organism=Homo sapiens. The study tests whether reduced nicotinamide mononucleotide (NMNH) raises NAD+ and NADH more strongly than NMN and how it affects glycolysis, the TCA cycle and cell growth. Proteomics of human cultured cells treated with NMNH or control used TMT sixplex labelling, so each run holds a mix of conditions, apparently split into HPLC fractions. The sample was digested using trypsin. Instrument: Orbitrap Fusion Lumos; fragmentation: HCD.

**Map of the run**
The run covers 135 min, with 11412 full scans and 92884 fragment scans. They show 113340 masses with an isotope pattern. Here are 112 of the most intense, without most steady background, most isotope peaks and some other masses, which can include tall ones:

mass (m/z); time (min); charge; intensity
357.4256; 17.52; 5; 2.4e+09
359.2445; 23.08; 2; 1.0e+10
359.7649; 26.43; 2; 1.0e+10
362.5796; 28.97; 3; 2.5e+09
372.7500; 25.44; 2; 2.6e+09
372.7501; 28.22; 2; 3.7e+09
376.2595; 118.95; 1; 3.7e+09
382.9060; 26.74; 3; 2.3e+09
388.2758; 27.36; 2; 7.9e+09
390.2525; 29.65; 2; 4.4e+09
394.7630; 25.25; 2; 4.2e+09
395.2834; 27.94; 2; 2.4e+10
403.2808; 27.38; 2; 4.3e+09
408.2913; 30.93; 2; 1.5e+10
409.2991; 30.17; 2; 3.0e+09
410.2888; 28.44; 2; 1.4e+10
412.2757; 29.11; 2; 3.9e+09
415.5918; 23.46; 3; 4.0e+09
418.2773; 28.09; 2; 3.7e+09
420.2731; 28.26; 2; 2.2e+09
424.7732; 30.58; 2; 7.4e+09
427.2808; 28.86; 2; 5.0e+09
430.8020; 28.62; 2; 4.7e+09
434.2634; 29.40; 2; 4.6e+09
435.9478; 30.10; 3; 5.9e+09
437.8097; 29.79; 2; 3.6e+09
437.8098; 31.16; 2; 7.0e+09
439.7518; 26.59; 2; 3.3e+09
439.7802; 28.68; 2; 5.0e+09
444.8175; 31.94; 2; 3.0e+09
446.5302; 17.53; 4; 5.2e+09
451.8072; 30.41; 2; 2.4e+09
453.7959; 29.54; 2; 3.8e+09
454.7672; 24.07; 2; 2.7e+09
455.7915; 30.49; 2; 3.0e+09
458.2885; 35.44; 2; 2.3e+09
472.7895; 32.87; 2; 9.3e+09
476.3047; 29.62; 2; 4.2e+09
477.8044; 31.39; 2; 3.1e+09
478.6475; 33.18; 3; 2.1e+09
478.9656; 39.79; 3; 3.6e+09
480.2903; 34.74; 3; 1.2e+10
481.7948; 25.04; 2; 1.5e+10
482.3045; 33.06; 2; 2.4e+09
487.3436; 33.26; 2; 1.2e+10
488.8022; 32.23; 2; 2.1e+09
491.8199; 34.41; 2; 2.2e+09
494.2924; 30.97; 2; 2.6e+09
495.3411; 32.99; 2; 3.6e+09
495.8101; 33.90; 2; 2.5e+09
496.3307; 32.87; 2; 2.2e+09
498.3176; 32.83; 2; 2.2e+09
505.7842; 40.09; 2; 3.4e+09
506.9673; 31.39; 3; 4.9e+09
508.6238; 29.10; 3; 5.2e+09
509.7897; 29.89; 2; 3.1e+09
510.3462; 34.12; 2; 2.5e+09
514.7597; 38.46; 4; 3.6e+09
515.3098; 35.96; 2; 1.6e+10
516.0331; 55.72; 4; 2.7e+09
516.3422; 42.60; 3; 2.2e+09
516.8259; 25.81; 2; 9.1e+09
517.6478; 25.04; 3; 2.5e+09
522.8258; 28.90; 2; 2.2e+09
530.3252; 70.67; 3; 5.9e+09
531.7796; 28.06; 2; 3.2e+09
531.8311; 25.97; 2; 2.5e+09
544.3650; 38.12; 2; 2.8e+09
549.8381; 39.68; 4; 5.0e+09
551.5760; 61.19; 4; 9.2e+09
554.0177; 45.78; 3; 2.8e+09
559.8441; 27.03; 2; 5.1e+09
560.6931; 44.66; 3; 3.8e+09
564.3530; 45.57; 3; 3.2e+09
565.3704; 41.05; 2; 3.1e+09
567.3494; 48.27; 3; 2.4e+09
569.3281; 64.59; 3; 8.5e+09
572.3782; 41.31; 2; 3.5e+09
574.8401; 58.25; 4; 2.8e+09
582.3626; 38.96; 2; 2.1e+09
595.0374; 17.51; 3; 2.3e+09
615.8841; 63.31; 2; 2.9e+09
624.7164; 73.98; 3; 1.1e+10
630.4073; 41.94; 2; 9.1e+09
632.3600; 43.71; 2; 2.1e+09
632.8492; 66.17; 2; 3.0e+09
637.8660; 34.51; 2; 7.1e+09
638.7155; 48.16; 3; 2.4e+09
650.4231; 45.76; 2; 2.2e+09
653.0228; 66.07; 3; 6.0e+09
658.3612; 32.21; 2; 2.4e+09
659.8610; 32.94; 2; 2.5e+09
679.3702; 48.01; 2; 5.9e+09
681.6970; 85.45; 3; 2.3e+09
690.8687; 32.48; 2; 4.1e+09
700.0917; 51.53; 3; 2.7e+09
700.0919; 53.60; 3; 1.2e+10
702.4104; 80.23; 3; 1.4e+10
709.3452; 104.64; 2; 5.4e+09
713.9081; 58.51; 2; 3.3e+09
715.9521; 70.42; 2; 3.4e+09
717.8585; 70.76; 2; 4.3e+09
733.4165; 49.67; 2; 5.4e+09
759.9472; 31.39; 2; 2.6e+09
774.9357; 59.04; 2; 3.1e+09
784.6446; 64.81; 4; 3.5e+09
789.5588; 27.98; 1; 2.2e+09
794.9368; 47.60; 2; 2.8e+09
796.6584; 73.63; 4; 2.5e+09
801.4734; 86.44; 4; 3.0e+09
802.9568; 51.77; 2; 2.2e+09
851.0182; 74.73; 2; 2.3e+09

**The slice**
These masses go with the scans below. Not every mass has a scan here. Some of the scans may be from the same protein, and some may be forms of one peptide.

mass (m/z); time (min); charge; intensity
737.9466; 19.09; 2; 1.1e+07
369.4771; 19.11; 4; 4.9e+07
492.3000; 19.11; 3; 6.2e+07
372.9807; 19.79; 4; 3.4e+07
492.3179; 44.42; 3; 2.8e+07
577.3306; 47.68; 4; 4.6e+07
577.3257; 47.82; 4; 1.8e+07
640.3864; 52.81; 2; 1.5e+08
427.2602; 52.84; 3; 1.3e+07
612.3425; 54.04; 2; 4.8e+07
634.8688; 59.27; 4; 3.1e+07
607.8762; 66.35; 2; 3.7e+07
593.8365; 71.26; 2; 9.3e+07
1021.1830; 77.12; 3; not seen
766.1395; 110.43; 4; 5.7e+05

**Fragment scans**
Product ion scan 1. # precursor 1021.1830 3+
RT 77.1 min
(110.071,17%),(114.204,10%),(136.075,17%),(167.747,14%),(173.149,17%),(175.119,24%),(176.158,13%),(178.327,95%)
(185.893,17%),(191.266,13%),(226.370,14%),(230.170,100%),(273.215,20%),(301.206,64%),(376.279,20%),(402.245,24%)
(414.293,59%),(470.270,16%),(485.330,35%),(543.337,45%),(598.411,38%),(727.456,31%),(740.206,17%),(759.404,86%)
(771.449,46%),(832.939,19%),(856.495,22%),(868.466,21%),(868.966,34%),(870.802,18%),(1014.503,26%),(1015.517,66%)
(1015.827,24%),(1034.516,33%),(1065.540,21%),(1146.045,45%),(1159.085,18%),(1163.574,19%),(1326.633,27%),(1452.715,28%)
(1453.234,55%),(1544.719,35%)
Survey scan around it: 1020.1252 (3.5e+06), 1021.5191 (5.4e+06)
Proposed sequence: (+229.16)-AIEIDNK(+229.16)C(+57.02)DFAYETMGTIEVQR [confident]
Protein: Mitochondrial import receptor subunit TOM70 (TOMM70, O94826)
Peak labels: 230.170 cleaved tag | 759.404 b(9)^2 | 1015.517 p-NH3^3 | 301.206 b(1) | 414.293 b(2) | 771.449 b(5) | 1146.045 y(17)^2 | 543.337 b(3) | 1544.719 y(13) | 868.966 b(11)^2 isotope | 1034.516 y(9) | 1326.633 y(11) | 1014.503 b(13)^2 | 175.119 y(1) | 402.245 y(3) | 868.466 b(11)^2 | 273.215 a(1) | 1163.574 y(10) | 832.939 b(10)^2 | 1159.085 b(16)^2 | 136.075 Imm-Y

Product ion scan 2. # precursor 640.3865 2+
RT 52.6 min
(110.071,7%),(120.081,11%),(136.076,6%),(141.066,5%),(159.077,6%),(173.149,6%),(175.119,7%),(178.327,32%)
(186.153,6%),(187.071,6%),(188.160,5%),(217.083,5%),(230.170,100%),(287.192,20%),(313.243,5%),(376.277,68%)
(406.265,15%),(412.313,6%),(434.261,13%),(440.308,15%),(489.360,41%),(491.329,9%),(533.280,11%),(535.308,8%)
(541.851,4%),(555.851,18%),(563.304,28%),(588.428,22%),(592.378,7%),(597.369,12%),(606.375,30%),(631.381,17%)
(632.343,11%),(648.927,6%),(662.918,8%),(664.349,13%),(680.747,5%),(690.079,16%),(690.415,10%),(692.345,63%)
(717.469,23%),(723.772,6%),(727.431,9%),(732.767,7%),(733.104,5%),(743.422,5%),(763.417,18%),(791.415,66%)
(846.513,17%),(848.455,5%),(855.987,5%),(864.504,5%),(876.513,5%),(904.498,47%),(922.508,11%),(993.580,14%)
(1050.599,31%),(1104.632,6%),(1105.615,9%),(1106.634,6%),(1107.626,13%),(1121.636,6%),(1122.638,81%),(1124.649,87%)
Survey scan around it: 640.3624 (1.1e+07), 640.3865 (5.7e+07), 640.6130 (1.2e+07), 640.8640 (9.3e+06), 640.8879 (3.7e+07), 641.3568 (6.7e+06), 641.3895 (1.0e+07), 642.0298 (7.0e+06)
Proposed sequence: (+229.16)-GFEEVIK(+229.16) [confident]
Protein: Mitochondrial import receptor subunit TOM70 (TOMM70, O94826)
Peak labels: 230.170 cleaved tag | 376.277 y(1) | 791.415 b(5) | 692.345 b(4) | 904.498 b(6) | 489.360 y(2) | 563.304 b(3) | 717.469 y(4) | 588.428 y(3) | 287.192 b(1) | 763.417 a(5) | 846.513 y(5) | 631.381 p-H2O^2 | 406.265 a(2) | 993.580 y(6) | 434.261 b(2) | 664.349 a(4) | 120.081 Imm-F | 535.308 a(3)

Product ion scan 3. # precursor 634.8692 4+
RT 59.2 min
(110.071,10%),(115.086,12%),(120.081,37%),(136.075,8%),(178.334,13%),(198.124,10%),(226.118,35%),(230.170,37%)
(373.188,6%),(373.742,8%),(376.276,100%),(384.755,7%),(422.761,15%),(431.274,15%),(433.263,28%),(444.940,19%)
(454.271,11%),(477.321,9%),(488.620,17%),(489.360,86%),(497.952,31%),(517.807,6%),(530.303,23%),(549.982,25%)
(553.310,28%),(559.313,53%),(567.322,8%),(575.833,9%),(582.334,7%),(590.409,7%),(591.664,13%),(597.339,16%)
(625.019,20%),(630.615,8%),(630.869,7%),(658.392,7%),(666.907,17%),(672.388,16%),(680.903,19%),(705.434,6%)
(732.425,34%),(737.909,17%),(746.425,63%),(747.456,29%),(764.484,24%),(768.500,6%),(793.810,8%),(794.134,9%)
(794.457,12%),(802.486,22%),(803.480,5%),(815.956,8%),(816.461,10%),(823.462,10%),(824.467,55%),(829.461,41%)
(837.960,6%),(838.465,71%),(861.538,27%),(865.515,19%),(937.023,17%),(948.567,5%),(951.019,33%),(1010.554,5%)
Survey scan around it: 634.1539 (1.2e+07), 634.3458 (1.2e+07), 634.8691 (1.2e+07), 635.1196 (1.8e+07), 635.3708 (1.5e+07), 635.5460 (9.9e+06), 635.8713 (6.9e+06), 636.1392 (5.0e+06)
Proposed sequence: (+229.16)-YK(+229.16)N(+0.98)REPLMPSPQFIK(+229.16) [confident]
Protein: Mitochondrial import receptor subunit TOM70 (TOMM70, O94826)
Peak labels: 376.276 y(1) | 489.360 y(2) | 838.465 b(10)^2 | 746.425 b(8)^2 | 559.313 b(10)^3 | 829.461 b(10)-H2O^2 | 120.081 Imm-F | 230.170 cleaved tag | 226.118 int. PQ | 951.019 b(12)^2 | 497.952 b(8)^3 | 747.456 y(4)-NH3 | 433.263 b(3)^2 | 861.538 y(5) | 764.484 y(4) | 530.303 b(9)^3 | 680.903 b(7)^2 | 865.515 b(3) | 737.909 b(8)-NH3^2 | 672.388 b(7)-NH3^2 | 431.274 y(5)^2 | 422.761 y(5)-NH3^2 | 591.664 b(11)^3 | 454.271 b(7)^3 | 198.124 int. PQ-CO | 575.833 b(5)^2 | 630.615 p-NH3^4 | 136.075 Imm-Y | 567.322 b(5)-NH3^2 | 630.869 p-NH3^4 isotope | 373.188 int. PQF | 948.567 y(6)

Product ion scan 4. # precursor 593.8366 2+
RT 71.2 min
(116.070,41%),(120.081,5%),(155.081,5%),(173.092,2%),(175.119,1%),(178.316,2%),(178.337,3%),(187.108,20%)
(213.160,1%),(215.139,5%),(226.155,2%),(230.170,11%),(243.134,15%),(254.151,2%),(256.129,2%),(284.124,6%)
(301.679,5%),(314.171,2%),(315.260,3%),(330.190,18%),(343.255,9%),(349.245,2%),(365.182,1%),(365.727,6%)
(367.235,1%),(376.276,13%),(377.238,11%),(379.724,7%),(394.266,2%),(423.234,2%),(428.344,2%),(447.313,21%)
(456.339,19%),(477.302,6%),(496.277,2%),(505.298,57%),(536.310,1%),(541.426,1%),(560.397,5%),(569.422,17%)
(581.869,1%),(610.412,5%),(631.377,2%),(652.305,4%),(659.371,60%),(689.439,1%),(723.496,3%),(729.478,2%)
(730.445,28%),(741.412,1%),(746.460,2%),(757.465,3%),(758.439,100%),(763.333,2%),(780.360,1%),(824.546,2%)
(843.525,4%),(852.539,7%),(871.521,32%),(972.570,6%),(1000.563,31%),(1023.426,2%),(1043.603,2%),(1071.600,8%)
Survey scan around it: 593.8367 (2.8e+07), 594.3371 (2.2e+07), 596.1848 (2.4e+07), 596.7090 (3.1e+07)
Proposed sequence: (+229.16)-FQPGVLEAP [confident]
Protein: Mitogen-activated protein kinase 3 (MAPK3, P27361)
Peak labels: 758.439 b(5) | 659.371 b(4) | 505.298 b(2) | 116.070 y(1) | 871.521 b(6) | 1000.563 b(7) | 730.445 a(5) | 187.108 y(2) | 243.134 int. LE | 230.170 cleaved tag | 377.238 b(1) | 1071.600 b(8) | 972.570 a(7) | 477.302 a(2) | 155.081 int. PG | 215.139 int. LE-CO | 120.081 Imm-F | 843.525 a(6) | 314.171 int. LEA | 349.245 a(1) | 254.151 int. PGV | 496.277 int. PGVLE | 631.377 a(4) | 1043.603 a(8) | 213.160 int. VL | 367.235 int. PGVL | 741.412 b(5)-NH3

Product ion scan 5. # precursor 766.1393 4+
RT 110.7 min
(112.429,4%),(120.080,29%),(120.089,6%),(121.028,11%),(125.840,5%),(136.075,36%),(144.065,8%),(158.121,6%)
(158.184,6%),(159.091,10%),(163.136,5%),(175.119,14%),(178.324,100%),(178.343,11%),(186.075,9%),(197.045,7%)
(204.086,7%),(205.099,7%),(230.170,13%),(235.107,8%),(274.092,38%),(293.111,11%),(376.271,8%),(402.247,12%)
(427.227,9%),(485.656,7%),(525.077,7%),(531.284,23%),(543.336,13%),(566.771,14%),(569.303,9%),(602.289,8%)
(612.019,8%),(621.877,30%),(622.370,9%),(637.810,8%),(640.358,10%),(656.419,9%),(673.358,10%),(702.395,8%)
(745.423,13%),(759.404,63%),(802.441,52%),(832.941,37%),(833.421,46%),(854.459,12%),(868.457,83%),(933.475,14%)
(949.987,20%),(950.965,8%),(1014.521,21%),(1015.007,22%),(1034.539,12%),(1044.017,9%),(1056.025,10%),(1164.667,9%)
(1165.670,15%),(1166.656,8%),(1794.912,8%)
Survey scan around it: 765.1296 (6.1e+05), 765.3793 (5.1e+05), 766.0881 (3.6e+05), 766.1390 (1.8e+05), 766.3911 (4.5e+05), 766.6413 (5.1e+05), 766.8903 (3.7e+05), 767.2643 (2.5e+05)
The same neutral mass as scan 1, at another charge, but 34 min later. The peaks in common include scan 1's b(3), b(9)^2, b(10)^2, b(11)^2, b(13)^2, y(1), y(3) and y(9).
Proposed sequence: (+229.16)-AIEIDNK(+229.16)C(+57.02)DFAYETMGTIEVQR [confident]
Protein: Mitochondrial import receptor subunit TOM70 (TOMM70, O94826)
Peak labels: 868.457 b(11)^2 | 759.404 b(9)^2 | 802.441 y(7) | 832.941 b(10)^2 | 136.075 Imm-Y | 621.877 b(7)^2 | 120.080 Imm-F | 531.284 y(4) | 1014.521 b(13)^2 | 949.987 b(12)^2 | 175.119 y(1) | 933.475 y(8) | 230.170 cleaved tag | 543.336 b(3) | 745.423 y(6) | 1034.539 y(9) | 402.247 y(3) | 293.111 int. YE | 1056.025 b(14)-H2O^2 | 656.419 b(4) | 235.107 int. AY

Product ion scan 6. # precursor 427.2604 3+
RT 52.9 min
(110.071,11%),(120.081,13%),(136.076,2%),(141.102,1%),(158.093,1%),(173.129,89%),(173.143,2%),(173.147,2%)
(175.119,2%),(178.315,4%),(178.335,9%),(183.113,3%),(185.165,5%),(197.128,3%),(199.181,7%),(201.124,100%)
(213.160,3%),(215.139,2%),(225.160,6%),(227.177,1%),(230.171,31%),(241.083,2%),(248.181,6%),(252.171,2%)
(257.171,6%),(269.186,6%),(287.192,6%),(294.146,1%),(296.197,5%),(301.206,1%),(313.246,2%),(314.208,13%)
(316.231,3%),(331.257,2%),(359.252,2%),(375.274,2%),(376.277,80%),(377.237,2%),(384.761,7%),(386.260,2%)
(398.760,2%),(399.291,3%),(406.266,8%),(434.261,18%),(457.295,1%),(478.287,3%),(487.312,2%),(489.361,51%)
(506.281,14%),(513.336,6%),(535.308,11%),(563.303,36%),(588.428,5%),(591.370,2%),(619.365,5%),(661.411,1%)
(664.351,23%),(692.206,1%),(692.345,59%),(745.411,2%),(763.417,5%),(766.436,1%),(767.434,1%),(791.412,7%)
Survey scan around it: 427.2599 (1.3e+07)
Same neutral mass as scan 2, at another charge and at about the same time. Recurring here: scan 2's b(1), b(2), b(3), b(4), b(5), y(1), y(2) and y(3).
Proposed sequence: (+229.16)-GFEEVIK(+229.16) [confident]
Protein: Mitochondrial import receptor subunit TOM70 (TOMM70, O94826)
Peak labels: 376.277 y(1) | 692.345 b(4) | 489.361 y(2) | 563.303 b(3) | 230.171 cleaved tag | 664.351 a(4) | 434.261 b(2) | 120.081 Imm-F | 535.308 a(3) | 406.266 a(2) | 791.412 b(5) | 287.192 b(1) | 763.417 a(5) | 588.428 y(3) | 185.165 int. VI-CO | 213.160 int. VI | 359.252 y(1)-NH3

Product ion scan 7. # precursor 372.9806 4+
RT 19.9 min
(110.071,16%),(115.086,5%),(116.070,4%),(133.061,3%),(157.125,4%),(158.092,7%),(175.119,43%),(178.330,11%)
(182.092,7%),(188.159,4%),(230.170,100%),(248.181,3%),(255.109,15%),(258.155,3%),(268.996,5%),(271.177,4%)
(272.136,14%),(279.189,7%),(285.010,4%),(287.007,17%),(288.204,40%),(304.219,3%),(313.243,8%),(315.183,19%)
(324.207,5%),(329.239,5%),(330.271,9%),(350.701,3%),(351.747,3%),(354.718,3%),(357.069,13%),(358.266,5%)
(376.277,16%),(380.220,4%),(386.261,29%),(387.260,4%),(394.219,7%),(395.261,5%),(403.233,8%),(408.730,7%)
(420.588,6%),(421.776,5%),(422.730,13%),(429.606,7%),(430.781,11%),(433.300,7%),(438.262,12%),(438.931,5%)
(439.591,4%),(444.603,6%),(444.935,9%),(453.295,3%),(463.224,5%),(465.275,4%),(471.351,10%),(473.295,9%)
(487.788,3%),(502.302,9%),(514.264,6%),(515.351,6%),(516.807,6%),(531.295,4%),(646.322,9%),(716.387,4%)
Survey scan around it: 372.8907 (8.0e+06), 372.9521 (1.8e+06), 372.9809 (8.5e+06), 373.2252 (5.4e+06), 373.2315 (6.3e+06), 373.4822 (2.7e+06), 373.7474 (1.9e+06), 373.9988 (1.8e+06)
Proposed sequence: (+229.16)-GR(+14.02)GDASGLK(+229.16)R [fairly confident]
Protein: Mitochondrial import receptor subunit TOM70 (TOMM70, O94826)
Peak labels: 230.170 cleaved tag | 175.119 y(1) | 386.261 y(5)-H2O^2 | 315.183 b(4)^2 | 422.730 b(7)^2 | 430.781 y(6)^2 | 158.092 y(1)-NH3 | 394.219 b(6)^2 | 515.351 y(2)-NH3 | 516.807 y(8)^2 | 438.931 b(9)^3 | 395.261 y(5)^2 | 421.776 y(6)-H2O^2 | 350.701 b(5)^2 | 351.747 y(4)^2

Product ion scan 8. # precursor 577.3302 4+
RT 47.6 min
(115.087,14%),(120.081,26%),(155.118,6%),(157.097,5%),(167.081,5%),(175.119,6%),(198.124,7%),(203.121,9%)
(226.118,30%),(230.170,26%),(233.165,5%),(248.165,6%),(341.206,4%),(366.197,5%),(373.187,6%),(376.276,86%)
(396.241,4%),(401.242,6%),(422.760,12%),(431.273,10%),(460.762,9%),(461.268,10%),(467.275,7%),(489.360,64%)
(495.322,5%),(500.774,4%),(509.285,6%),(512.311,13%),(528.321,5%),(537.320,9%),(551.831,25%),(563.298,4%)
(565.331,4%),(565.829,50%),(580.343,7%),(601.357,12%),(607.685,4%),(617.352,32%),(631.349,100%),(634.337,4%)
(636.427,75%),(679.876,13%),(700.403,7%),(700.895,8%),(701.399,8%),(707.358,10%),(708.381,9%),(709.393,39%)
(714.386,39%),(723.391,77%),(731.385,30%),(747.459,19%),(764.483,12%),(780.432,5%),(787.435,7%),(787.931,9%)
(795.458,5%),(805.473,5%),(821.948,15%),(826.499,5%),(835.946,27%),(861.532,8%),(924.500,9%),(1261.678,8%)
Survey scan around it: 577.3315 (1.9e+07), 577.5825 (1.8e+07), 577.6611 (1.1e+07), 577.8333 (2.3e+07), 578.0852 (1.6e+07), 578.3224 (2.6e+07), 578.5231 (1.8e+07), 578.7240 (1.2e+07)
Relative to scan 3, this peptide measures about 230.16 Da lighter. Shared peaks include that scan's y(1), y(2), y(4), y(5) and y(5)^2. Shifted by that mass, divided by the ion's charge: scan 3's b(5)^2 to 460.762, b(7)^2 to 565.829, b(8)^2 to 631.349, b(10)^2 to 723.391, b(12)^2 to 835.946.
Proposed sequence: YK(+229.16)NREPLMPSPQFIK(+229.16) [confident]
Protein: Mitochondrial import receptor subunit TOM70 (TOMM70, O94826)
Peak labels: 631.349 b(8)^2 | 376.276 y(1) | 723.391 b(10)^2 | 636.427 y(3) | 489.360 y(2) | 565.829 b(7)^2 | 714.386 b(10)-H2O^2 | 226.118 int. PQ | 835.946 b(12)^2 | 120.081 Imm-F | 230.170 cleaved tag | 747.459 y(4)-NH3 | 679.876 b(9)^2 | 422.760 y(5)-NH3^2 | 764.483 y(4) | 431.273 y(5)^2 | 460.762 b(5)^2 | 861.532 y(5) | 198.124 int. PQ-CO | 509.285 b(6)^2 | 373.187 int. PQF | 500.774 b(6)-NH3^2 | 396.241 b(4)^2

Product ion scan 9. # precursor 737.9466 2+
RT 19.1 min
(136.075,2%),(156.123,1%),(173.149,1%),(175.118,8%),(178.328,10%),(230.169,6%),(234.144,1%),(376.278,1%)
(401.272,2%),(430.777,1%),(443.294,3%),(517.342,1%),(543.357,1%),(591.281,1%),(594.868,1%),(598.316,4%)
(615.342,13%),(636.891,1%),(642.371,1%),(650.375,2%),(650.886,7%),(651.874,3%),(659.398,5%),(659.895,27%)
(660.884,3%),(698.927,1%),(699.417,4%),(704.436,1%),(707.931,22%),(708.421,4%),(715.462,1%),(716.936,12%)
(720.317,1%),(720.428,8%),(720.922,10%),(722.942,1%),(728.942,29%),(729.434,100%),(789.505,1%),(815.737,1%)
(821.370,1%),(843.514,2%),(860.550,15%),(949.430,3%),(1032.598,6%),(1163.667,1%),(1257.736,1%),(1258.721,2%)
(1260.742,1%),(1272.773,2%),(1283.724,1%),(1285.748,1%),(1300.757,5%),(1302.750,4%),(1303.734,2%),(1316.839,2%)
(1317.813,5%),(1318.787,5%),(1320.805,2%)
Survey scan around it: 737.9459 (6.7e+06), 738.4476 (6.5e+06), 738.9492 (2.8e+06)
Proposed sequence: (+229.16)-GRGDASGLK(+229.16)R [fairly confident]
Protein: Mitochondrial import receptor subunit TOM70 (TOMM70, O94826)
Peak labels: 729.434 p-NH3^2 | 728.942 p-H2O^2 | 860.550 y(6) | 615.342 b(4) | 175.118 y(1) | 650.886 b(9)^2 | 1032.598 y(8) | 230.169 cleaved tag | 1300.757 b(9) | 598.316 b(4)-NH3 | 443.294 b(2) | 1272.773 a(9) | 843.514 y(6)-NH3 | 430.777 y(6)^2 | 1283.724 b(9)-NH3 | 642.371 b(9)-NH3^2 | 789.505 y(5)

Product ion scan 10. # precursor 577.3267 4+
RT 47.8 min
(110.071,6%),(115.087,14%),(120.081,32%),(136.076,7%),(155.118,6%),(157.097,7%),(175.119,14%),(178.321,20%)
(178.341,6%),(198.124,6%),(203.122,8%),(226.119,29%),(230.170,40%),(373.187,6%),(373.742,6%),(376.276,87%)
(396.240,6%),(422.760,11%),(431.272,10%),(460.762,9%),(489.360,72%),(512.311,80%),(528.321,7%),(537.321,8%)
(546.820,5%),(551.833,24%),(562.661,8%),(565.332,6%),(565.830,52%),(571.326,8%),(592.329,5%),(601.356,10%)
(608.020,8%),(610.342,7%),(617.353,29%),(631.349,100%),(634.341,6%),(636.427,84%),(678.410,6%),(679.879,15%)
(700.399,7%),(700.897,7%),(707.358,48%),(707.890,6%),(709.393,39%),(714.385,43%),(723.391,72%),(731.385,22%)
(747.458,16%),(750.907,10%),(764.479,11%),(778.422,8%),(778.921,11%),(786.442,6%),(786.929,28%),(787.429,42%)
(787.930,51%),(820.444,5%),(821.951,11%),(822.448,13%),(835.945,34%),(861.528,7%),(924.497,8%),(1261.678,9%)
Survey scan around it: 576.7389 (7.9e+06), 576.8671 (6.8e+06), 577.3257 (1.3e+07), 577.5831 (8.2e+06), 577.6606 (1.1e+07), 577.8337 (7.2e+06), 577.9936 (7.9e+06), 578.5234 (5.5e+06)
The same precursor as scan 8 and at about the same time. Recurring here: that scan's b(10)^2, b(12)^2, y(1), y(2), y(3), y(4), y(5) and y(5)^2.
Proposed sequence: YK(+229.16)NREPLMPSPQFIK(+229.16) [fairly confident]
Protein: Mitochondrial import receptor subunit TOM70 (TOMM70, O94826)
Peak labels: 631.349 b(8)^2 | 376.276 y(1) | 636.427 y(3) | 489.360 y(2) | 723.391 b(10)^2 | 565.830 b(7)^2 | 714.385 b(10)-H2O^2 | 230.170 cleaved tag | 835.945 b(12)^2 | 120.081 Imm-F | 617.353 b(3)-H2O | 226.119 int. PQ | 747.458 y(4)-NH3 | 679.879 b(9)^2 | 764.479 y(4) | 422.760 y(5)-NH3^2 | 431.272 y(5)^2 | 460.762 b(5)^2 | 1261.678 b(8) | 861.528 y(5) | 136.076 Imm-Y | 396.240 b(4)^2 | 198.124 int. PQ-CO | 373.187 int. PQF

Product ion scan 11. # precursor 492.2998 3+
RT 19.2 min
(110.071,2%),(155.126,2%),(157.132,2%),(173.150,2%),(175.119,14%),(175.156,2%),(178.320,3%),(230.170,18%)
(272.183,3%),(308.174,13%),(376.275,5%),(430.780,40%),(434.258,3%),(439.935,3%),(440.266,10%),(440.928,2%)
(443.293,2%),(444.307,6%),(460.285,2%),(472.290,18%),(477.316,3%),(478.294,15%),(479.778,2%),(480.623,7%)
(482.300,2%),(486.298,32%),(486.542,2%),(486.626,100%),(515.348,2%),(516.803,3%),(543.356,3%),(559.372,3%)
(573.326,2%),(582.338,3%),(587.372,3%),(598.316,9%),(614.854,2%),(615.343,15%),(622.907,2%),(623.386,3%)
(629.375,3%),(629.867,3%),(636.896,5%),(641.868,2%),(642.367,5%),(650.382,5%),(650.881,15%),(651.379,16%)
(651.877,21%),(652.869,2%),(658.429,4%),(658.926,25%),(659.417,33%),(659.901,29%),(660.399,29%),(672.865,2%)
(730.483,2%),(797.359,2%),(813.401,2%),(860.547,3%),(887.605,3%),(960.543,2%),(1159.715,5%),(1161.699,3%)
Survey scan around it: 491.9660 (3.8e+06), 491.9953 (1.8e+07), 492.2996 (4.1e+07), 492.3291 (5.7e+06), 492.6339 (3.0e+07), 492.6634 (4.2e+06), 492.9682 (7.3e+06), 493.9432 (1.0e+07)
Same neutral mass as scan 9, in a different charge state and at about the same time. Shared peaks include scan 9's b(2), b(4), y(1), y(6) and y(6)^2.
Proposed sequence: (+229.16)-GRGDASGLK(+229.16)R [fairly confident]
Protein: Mitochondrial import receptor subunit TOM70 (TOMM70, O94826)
Peak labels: 486.626 p-NH3^3 | 430.780 y(6)^2 | 486.298 p-H2O^3 | 230.170 cleaved tag | 615.343 b(4) | 175.119 y(1) | 308.174 b(4)^2 | 598.316 b(4)-NH3 | 860.547 y(6) | 516.803 y(8)^2 | 515.348 y(2)-NH3 | 813.401 b(7)-NH3 | 443.293 b(2) | 482.300 b(3)-H2O | 479.778 y(7)-NH3^2

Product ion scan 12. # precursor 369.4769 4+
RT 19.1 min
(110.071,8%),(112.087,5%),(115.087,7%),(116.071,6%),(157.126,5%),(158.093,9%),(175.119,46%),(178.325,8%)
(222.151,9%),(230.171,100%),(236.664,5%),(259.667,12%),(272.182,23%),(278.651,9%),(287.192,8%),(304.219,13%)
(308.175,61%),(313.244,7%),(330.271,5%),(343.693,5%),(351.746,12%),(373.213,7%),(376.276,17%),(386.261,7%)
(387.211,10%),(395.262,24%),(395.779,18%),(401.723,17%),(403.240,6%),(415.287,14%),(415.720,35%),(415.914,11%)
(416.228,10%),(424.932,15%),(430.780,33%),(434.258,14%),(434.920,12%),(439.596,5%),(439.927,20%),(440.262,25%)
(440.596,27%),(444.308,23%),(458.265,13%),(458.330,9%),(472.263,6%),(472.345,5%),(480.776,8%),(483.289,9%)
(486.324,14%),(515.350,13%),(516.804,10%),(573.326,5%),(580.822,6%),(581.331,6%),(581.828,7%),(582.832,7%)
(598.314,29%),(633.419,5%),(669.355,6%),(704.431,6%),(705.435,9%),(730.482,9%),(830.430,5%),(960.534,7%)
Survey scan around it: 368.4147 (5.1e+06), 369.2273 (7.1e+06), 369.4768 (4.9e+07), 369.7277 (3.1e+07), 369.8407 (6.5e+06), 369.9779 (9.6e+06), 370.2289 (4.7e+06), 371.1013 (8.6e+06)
The same neutral mass as scan 11, at another charge and at about the same time. Shared peaks include scan 11's b(4)^2, y(1), y(6)^2 and y(8)^2.
Proposed sequence: (+229.16)-GRGDASGLK(+229.16)R [confident]
Protein: Mitochondrial import receptor subunit TOM70 (TOMM70, O94826)
Peak labels: 230.171 cleaved tag | 308.175 b(4)^2 | 175.119 y(1) | 415.720 b(7)^2 | 430.780 y(6)^2 | 598.314 b(4)-NH3 | 395.262 y(5)^2 | 515.350 y(2)-NH3 | 351.746 y(4)^2 | 516.804 y(8)^2 | 387.211 b(6)^2 | 222.151 b(2)^2 | 158.093 y(1)-NH3 | 483.289 b(3)-NH3 | 287.192 b(1) | 386.261 y(5)-H2O^2 | 472.263 b(8)^2 | 669.355 b(5)-NH3 | 112.087 Imm-R-NH3 | 343.693 b(5)^2 | 830.430 b(7)

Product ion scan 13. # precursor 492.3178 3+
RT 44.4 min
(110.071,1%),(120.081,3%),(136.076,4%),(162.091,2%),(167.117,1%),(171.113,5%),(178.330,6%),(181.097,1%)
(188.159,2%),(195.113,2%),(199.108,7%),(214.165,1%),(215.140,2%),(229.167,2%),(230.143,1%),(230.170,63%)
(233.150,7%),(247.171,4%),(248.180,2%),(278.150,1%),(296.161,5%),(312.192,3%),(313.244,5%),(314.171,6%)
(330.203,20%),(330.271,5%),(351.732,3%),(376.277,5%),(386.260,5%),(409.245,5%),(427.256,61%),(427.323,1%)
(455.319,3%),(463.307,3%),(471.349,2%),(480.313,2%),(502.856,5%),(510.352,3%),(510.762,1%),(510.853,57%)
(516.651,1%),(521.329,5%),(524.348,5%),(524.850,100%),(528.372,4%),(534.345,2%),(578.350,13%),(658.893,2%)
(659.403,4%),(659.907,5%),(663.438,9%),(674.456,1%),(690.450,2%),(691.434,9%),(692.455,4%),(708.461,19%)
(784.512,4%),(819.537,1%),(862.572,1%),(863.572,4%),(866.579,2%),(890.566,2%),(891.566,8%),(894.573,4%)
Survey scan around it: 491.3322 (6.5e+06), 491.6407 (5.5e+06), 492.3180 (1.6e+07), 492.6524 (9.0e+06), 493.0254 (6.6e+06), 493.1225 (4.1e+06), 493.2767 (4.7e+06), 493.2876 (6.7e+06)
Proposed sequence: K(+229.16)YGLK(+229.16)PPTL [leaning]; else (+229.16)-KYGLK(+229.16)PPTL [doubtful]
The fragments leave the site open.
Protein: Mitochondrial import receptor subunit TOM70 (TOMM70, O94826)
Peak labels for the first candidate: 524.850 b(5)^2 | 230.170 cleaved tag | 427.256 y(4) | 330.203 y(3) | 578.350 b(3) | 663.438 a(4) | 691.434 b(4) | 233.150 y(2) | 199.108 int. PT | 521.329 b(2) | 296.161 int. PPT | 330.271 a(1) | 171.113 int. GL | 409.245 y(4)-H2O | 136.076 Imm-Y | 528.372 int. GLK(+229.16) | 784.512 y(5) | 455.319 int. K(+229.16)P | 312.192 y(3)-H2O | 195.113 int. PP | 215.140 y(2)-H2O | 471.349 int. LK(+229.16) | 427.323 int. K(+229.16)P-CO | 278.150 int. PPT-H2O | 181.097 int. PT-H2O | 167.117 int. PP-CO

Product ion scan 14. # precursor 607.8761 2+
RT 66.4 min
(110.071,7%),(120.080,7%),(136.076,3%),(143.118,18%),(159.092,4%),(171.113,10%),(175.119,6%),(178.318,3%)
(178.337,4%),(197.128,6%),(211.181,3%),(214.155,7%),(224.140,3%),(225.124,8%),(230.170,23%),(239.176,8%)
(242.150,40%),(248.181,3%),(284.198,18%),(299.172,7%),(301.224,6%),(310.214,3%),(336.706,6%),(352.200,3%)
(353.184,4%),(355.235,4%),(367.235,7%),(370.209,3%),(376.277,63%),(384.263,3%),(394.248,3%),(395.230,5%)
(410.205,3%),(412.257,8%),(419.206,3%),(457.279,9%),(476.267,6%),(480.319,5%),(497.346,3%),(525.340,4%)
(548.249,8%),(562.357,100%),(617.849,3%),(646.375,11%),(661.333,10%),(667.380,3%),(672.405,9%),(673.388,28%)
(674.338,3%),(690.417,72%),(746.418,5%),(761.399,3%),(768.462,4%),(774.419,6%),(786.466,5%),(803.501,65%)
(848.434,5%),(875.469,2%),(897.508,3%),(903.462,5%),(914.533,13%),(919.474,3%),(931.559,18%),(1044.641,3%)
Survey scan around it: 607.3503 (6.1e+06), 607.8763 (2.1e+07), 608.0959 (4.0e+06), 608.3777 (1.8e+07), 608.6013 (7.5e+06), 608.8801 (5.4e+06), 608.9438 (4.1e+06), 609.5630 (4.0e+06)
Proposed sequence: GLLQLQWK(+229.16) [confident]
Protein: Mitochondrial import receptor subunit TOM70 (TOMM70, O94826)
Peak labels: 562.357 y(2) | 690.417 y(3) | 803.501 y(4) | 376.277 y(1) | 242.150 int. LQ | 673.388 y(3)-NH3 | 230.170 cleaved tag | 143.118 a(2) | 284.198 b(3) | 931.559 y(5) | 914.533 y(5)-NH3 | 171.113 b(2) | 672.405 y(3)-H2O | 412.257 b(4) | 214.155 int. LQ-CO | 395.230 b(4)-NH3 | 355.235 int. LLQ | 159.092 Imm-W | 525.340 b(5) | 1044.641 y(6) | 497.346 a(5) | 370.209 int. QLQ | 394.248 b(4)-H2O | 384.263 a(4)

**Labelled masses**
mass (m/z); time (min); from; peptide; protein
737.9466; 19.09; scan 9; (+229.16)-GRGDASGLK(+229.16)R; TOMM70
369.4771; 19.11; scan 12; (+229.16)-GRGDASGLK(+229.16)R; TOMM70
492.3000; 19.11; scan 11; (+229.16)-GRGDASGLK(+229.16)R; TOMM70
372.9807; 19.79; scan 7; (+229.16)-GR(+14.02)GDASGLK(+229.16)R; TOMM70
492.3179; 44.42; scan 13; K(+229.16)YGLK(+229.16)PPTL (site uncertain); TOMM70
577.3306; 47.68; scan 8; YK(+229.16)NREPLMPSPQFIK(+229.16); TOMM70
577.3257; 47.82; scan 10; YK(+229.16)NREPLMPSPQFIK(+229.16); TOMM70
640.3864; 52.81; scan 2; (+229.16)-GFEEVIK(+229.16); TOMM70
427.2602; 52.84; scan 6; (+229.16)-GFEEVIK(+229.16); TOMM70
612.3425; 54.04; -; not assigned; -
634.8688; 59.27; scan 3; (+229.16)-YK(+229.16)N(+0.98)REPLMPSPQFIK(+229.16); TOMM70
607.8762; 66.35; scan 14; GLLQLQWK(+229.16); TOMM70
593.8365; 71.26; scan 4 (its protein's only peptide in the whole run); (+229.16)-FQPGVLEAP; MAPK3 (rests on one peptide)
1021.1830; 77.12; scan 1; (+229.16)-AIEIDNK(+229.16)C(+57.02)DFAYETMGTIEVQR; TOMM70
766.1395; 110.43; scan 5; (+229.16)-AIEIDNK(+229.16)C(+57.02)DFAYETMGTIEVQR; TOMM70

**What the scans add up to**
- Scans 1, 2, 3, 5, 6, 7, 8, 9, 10, 11, 12, 13 and 14: 6 peptides of Mitochondrial import receptor subunit TOM70 (TOMM70, O94826). These scans cover residues 70-79, 244-258, 464-470, 517-524, 537-558 and 600-608 of its 608 residues.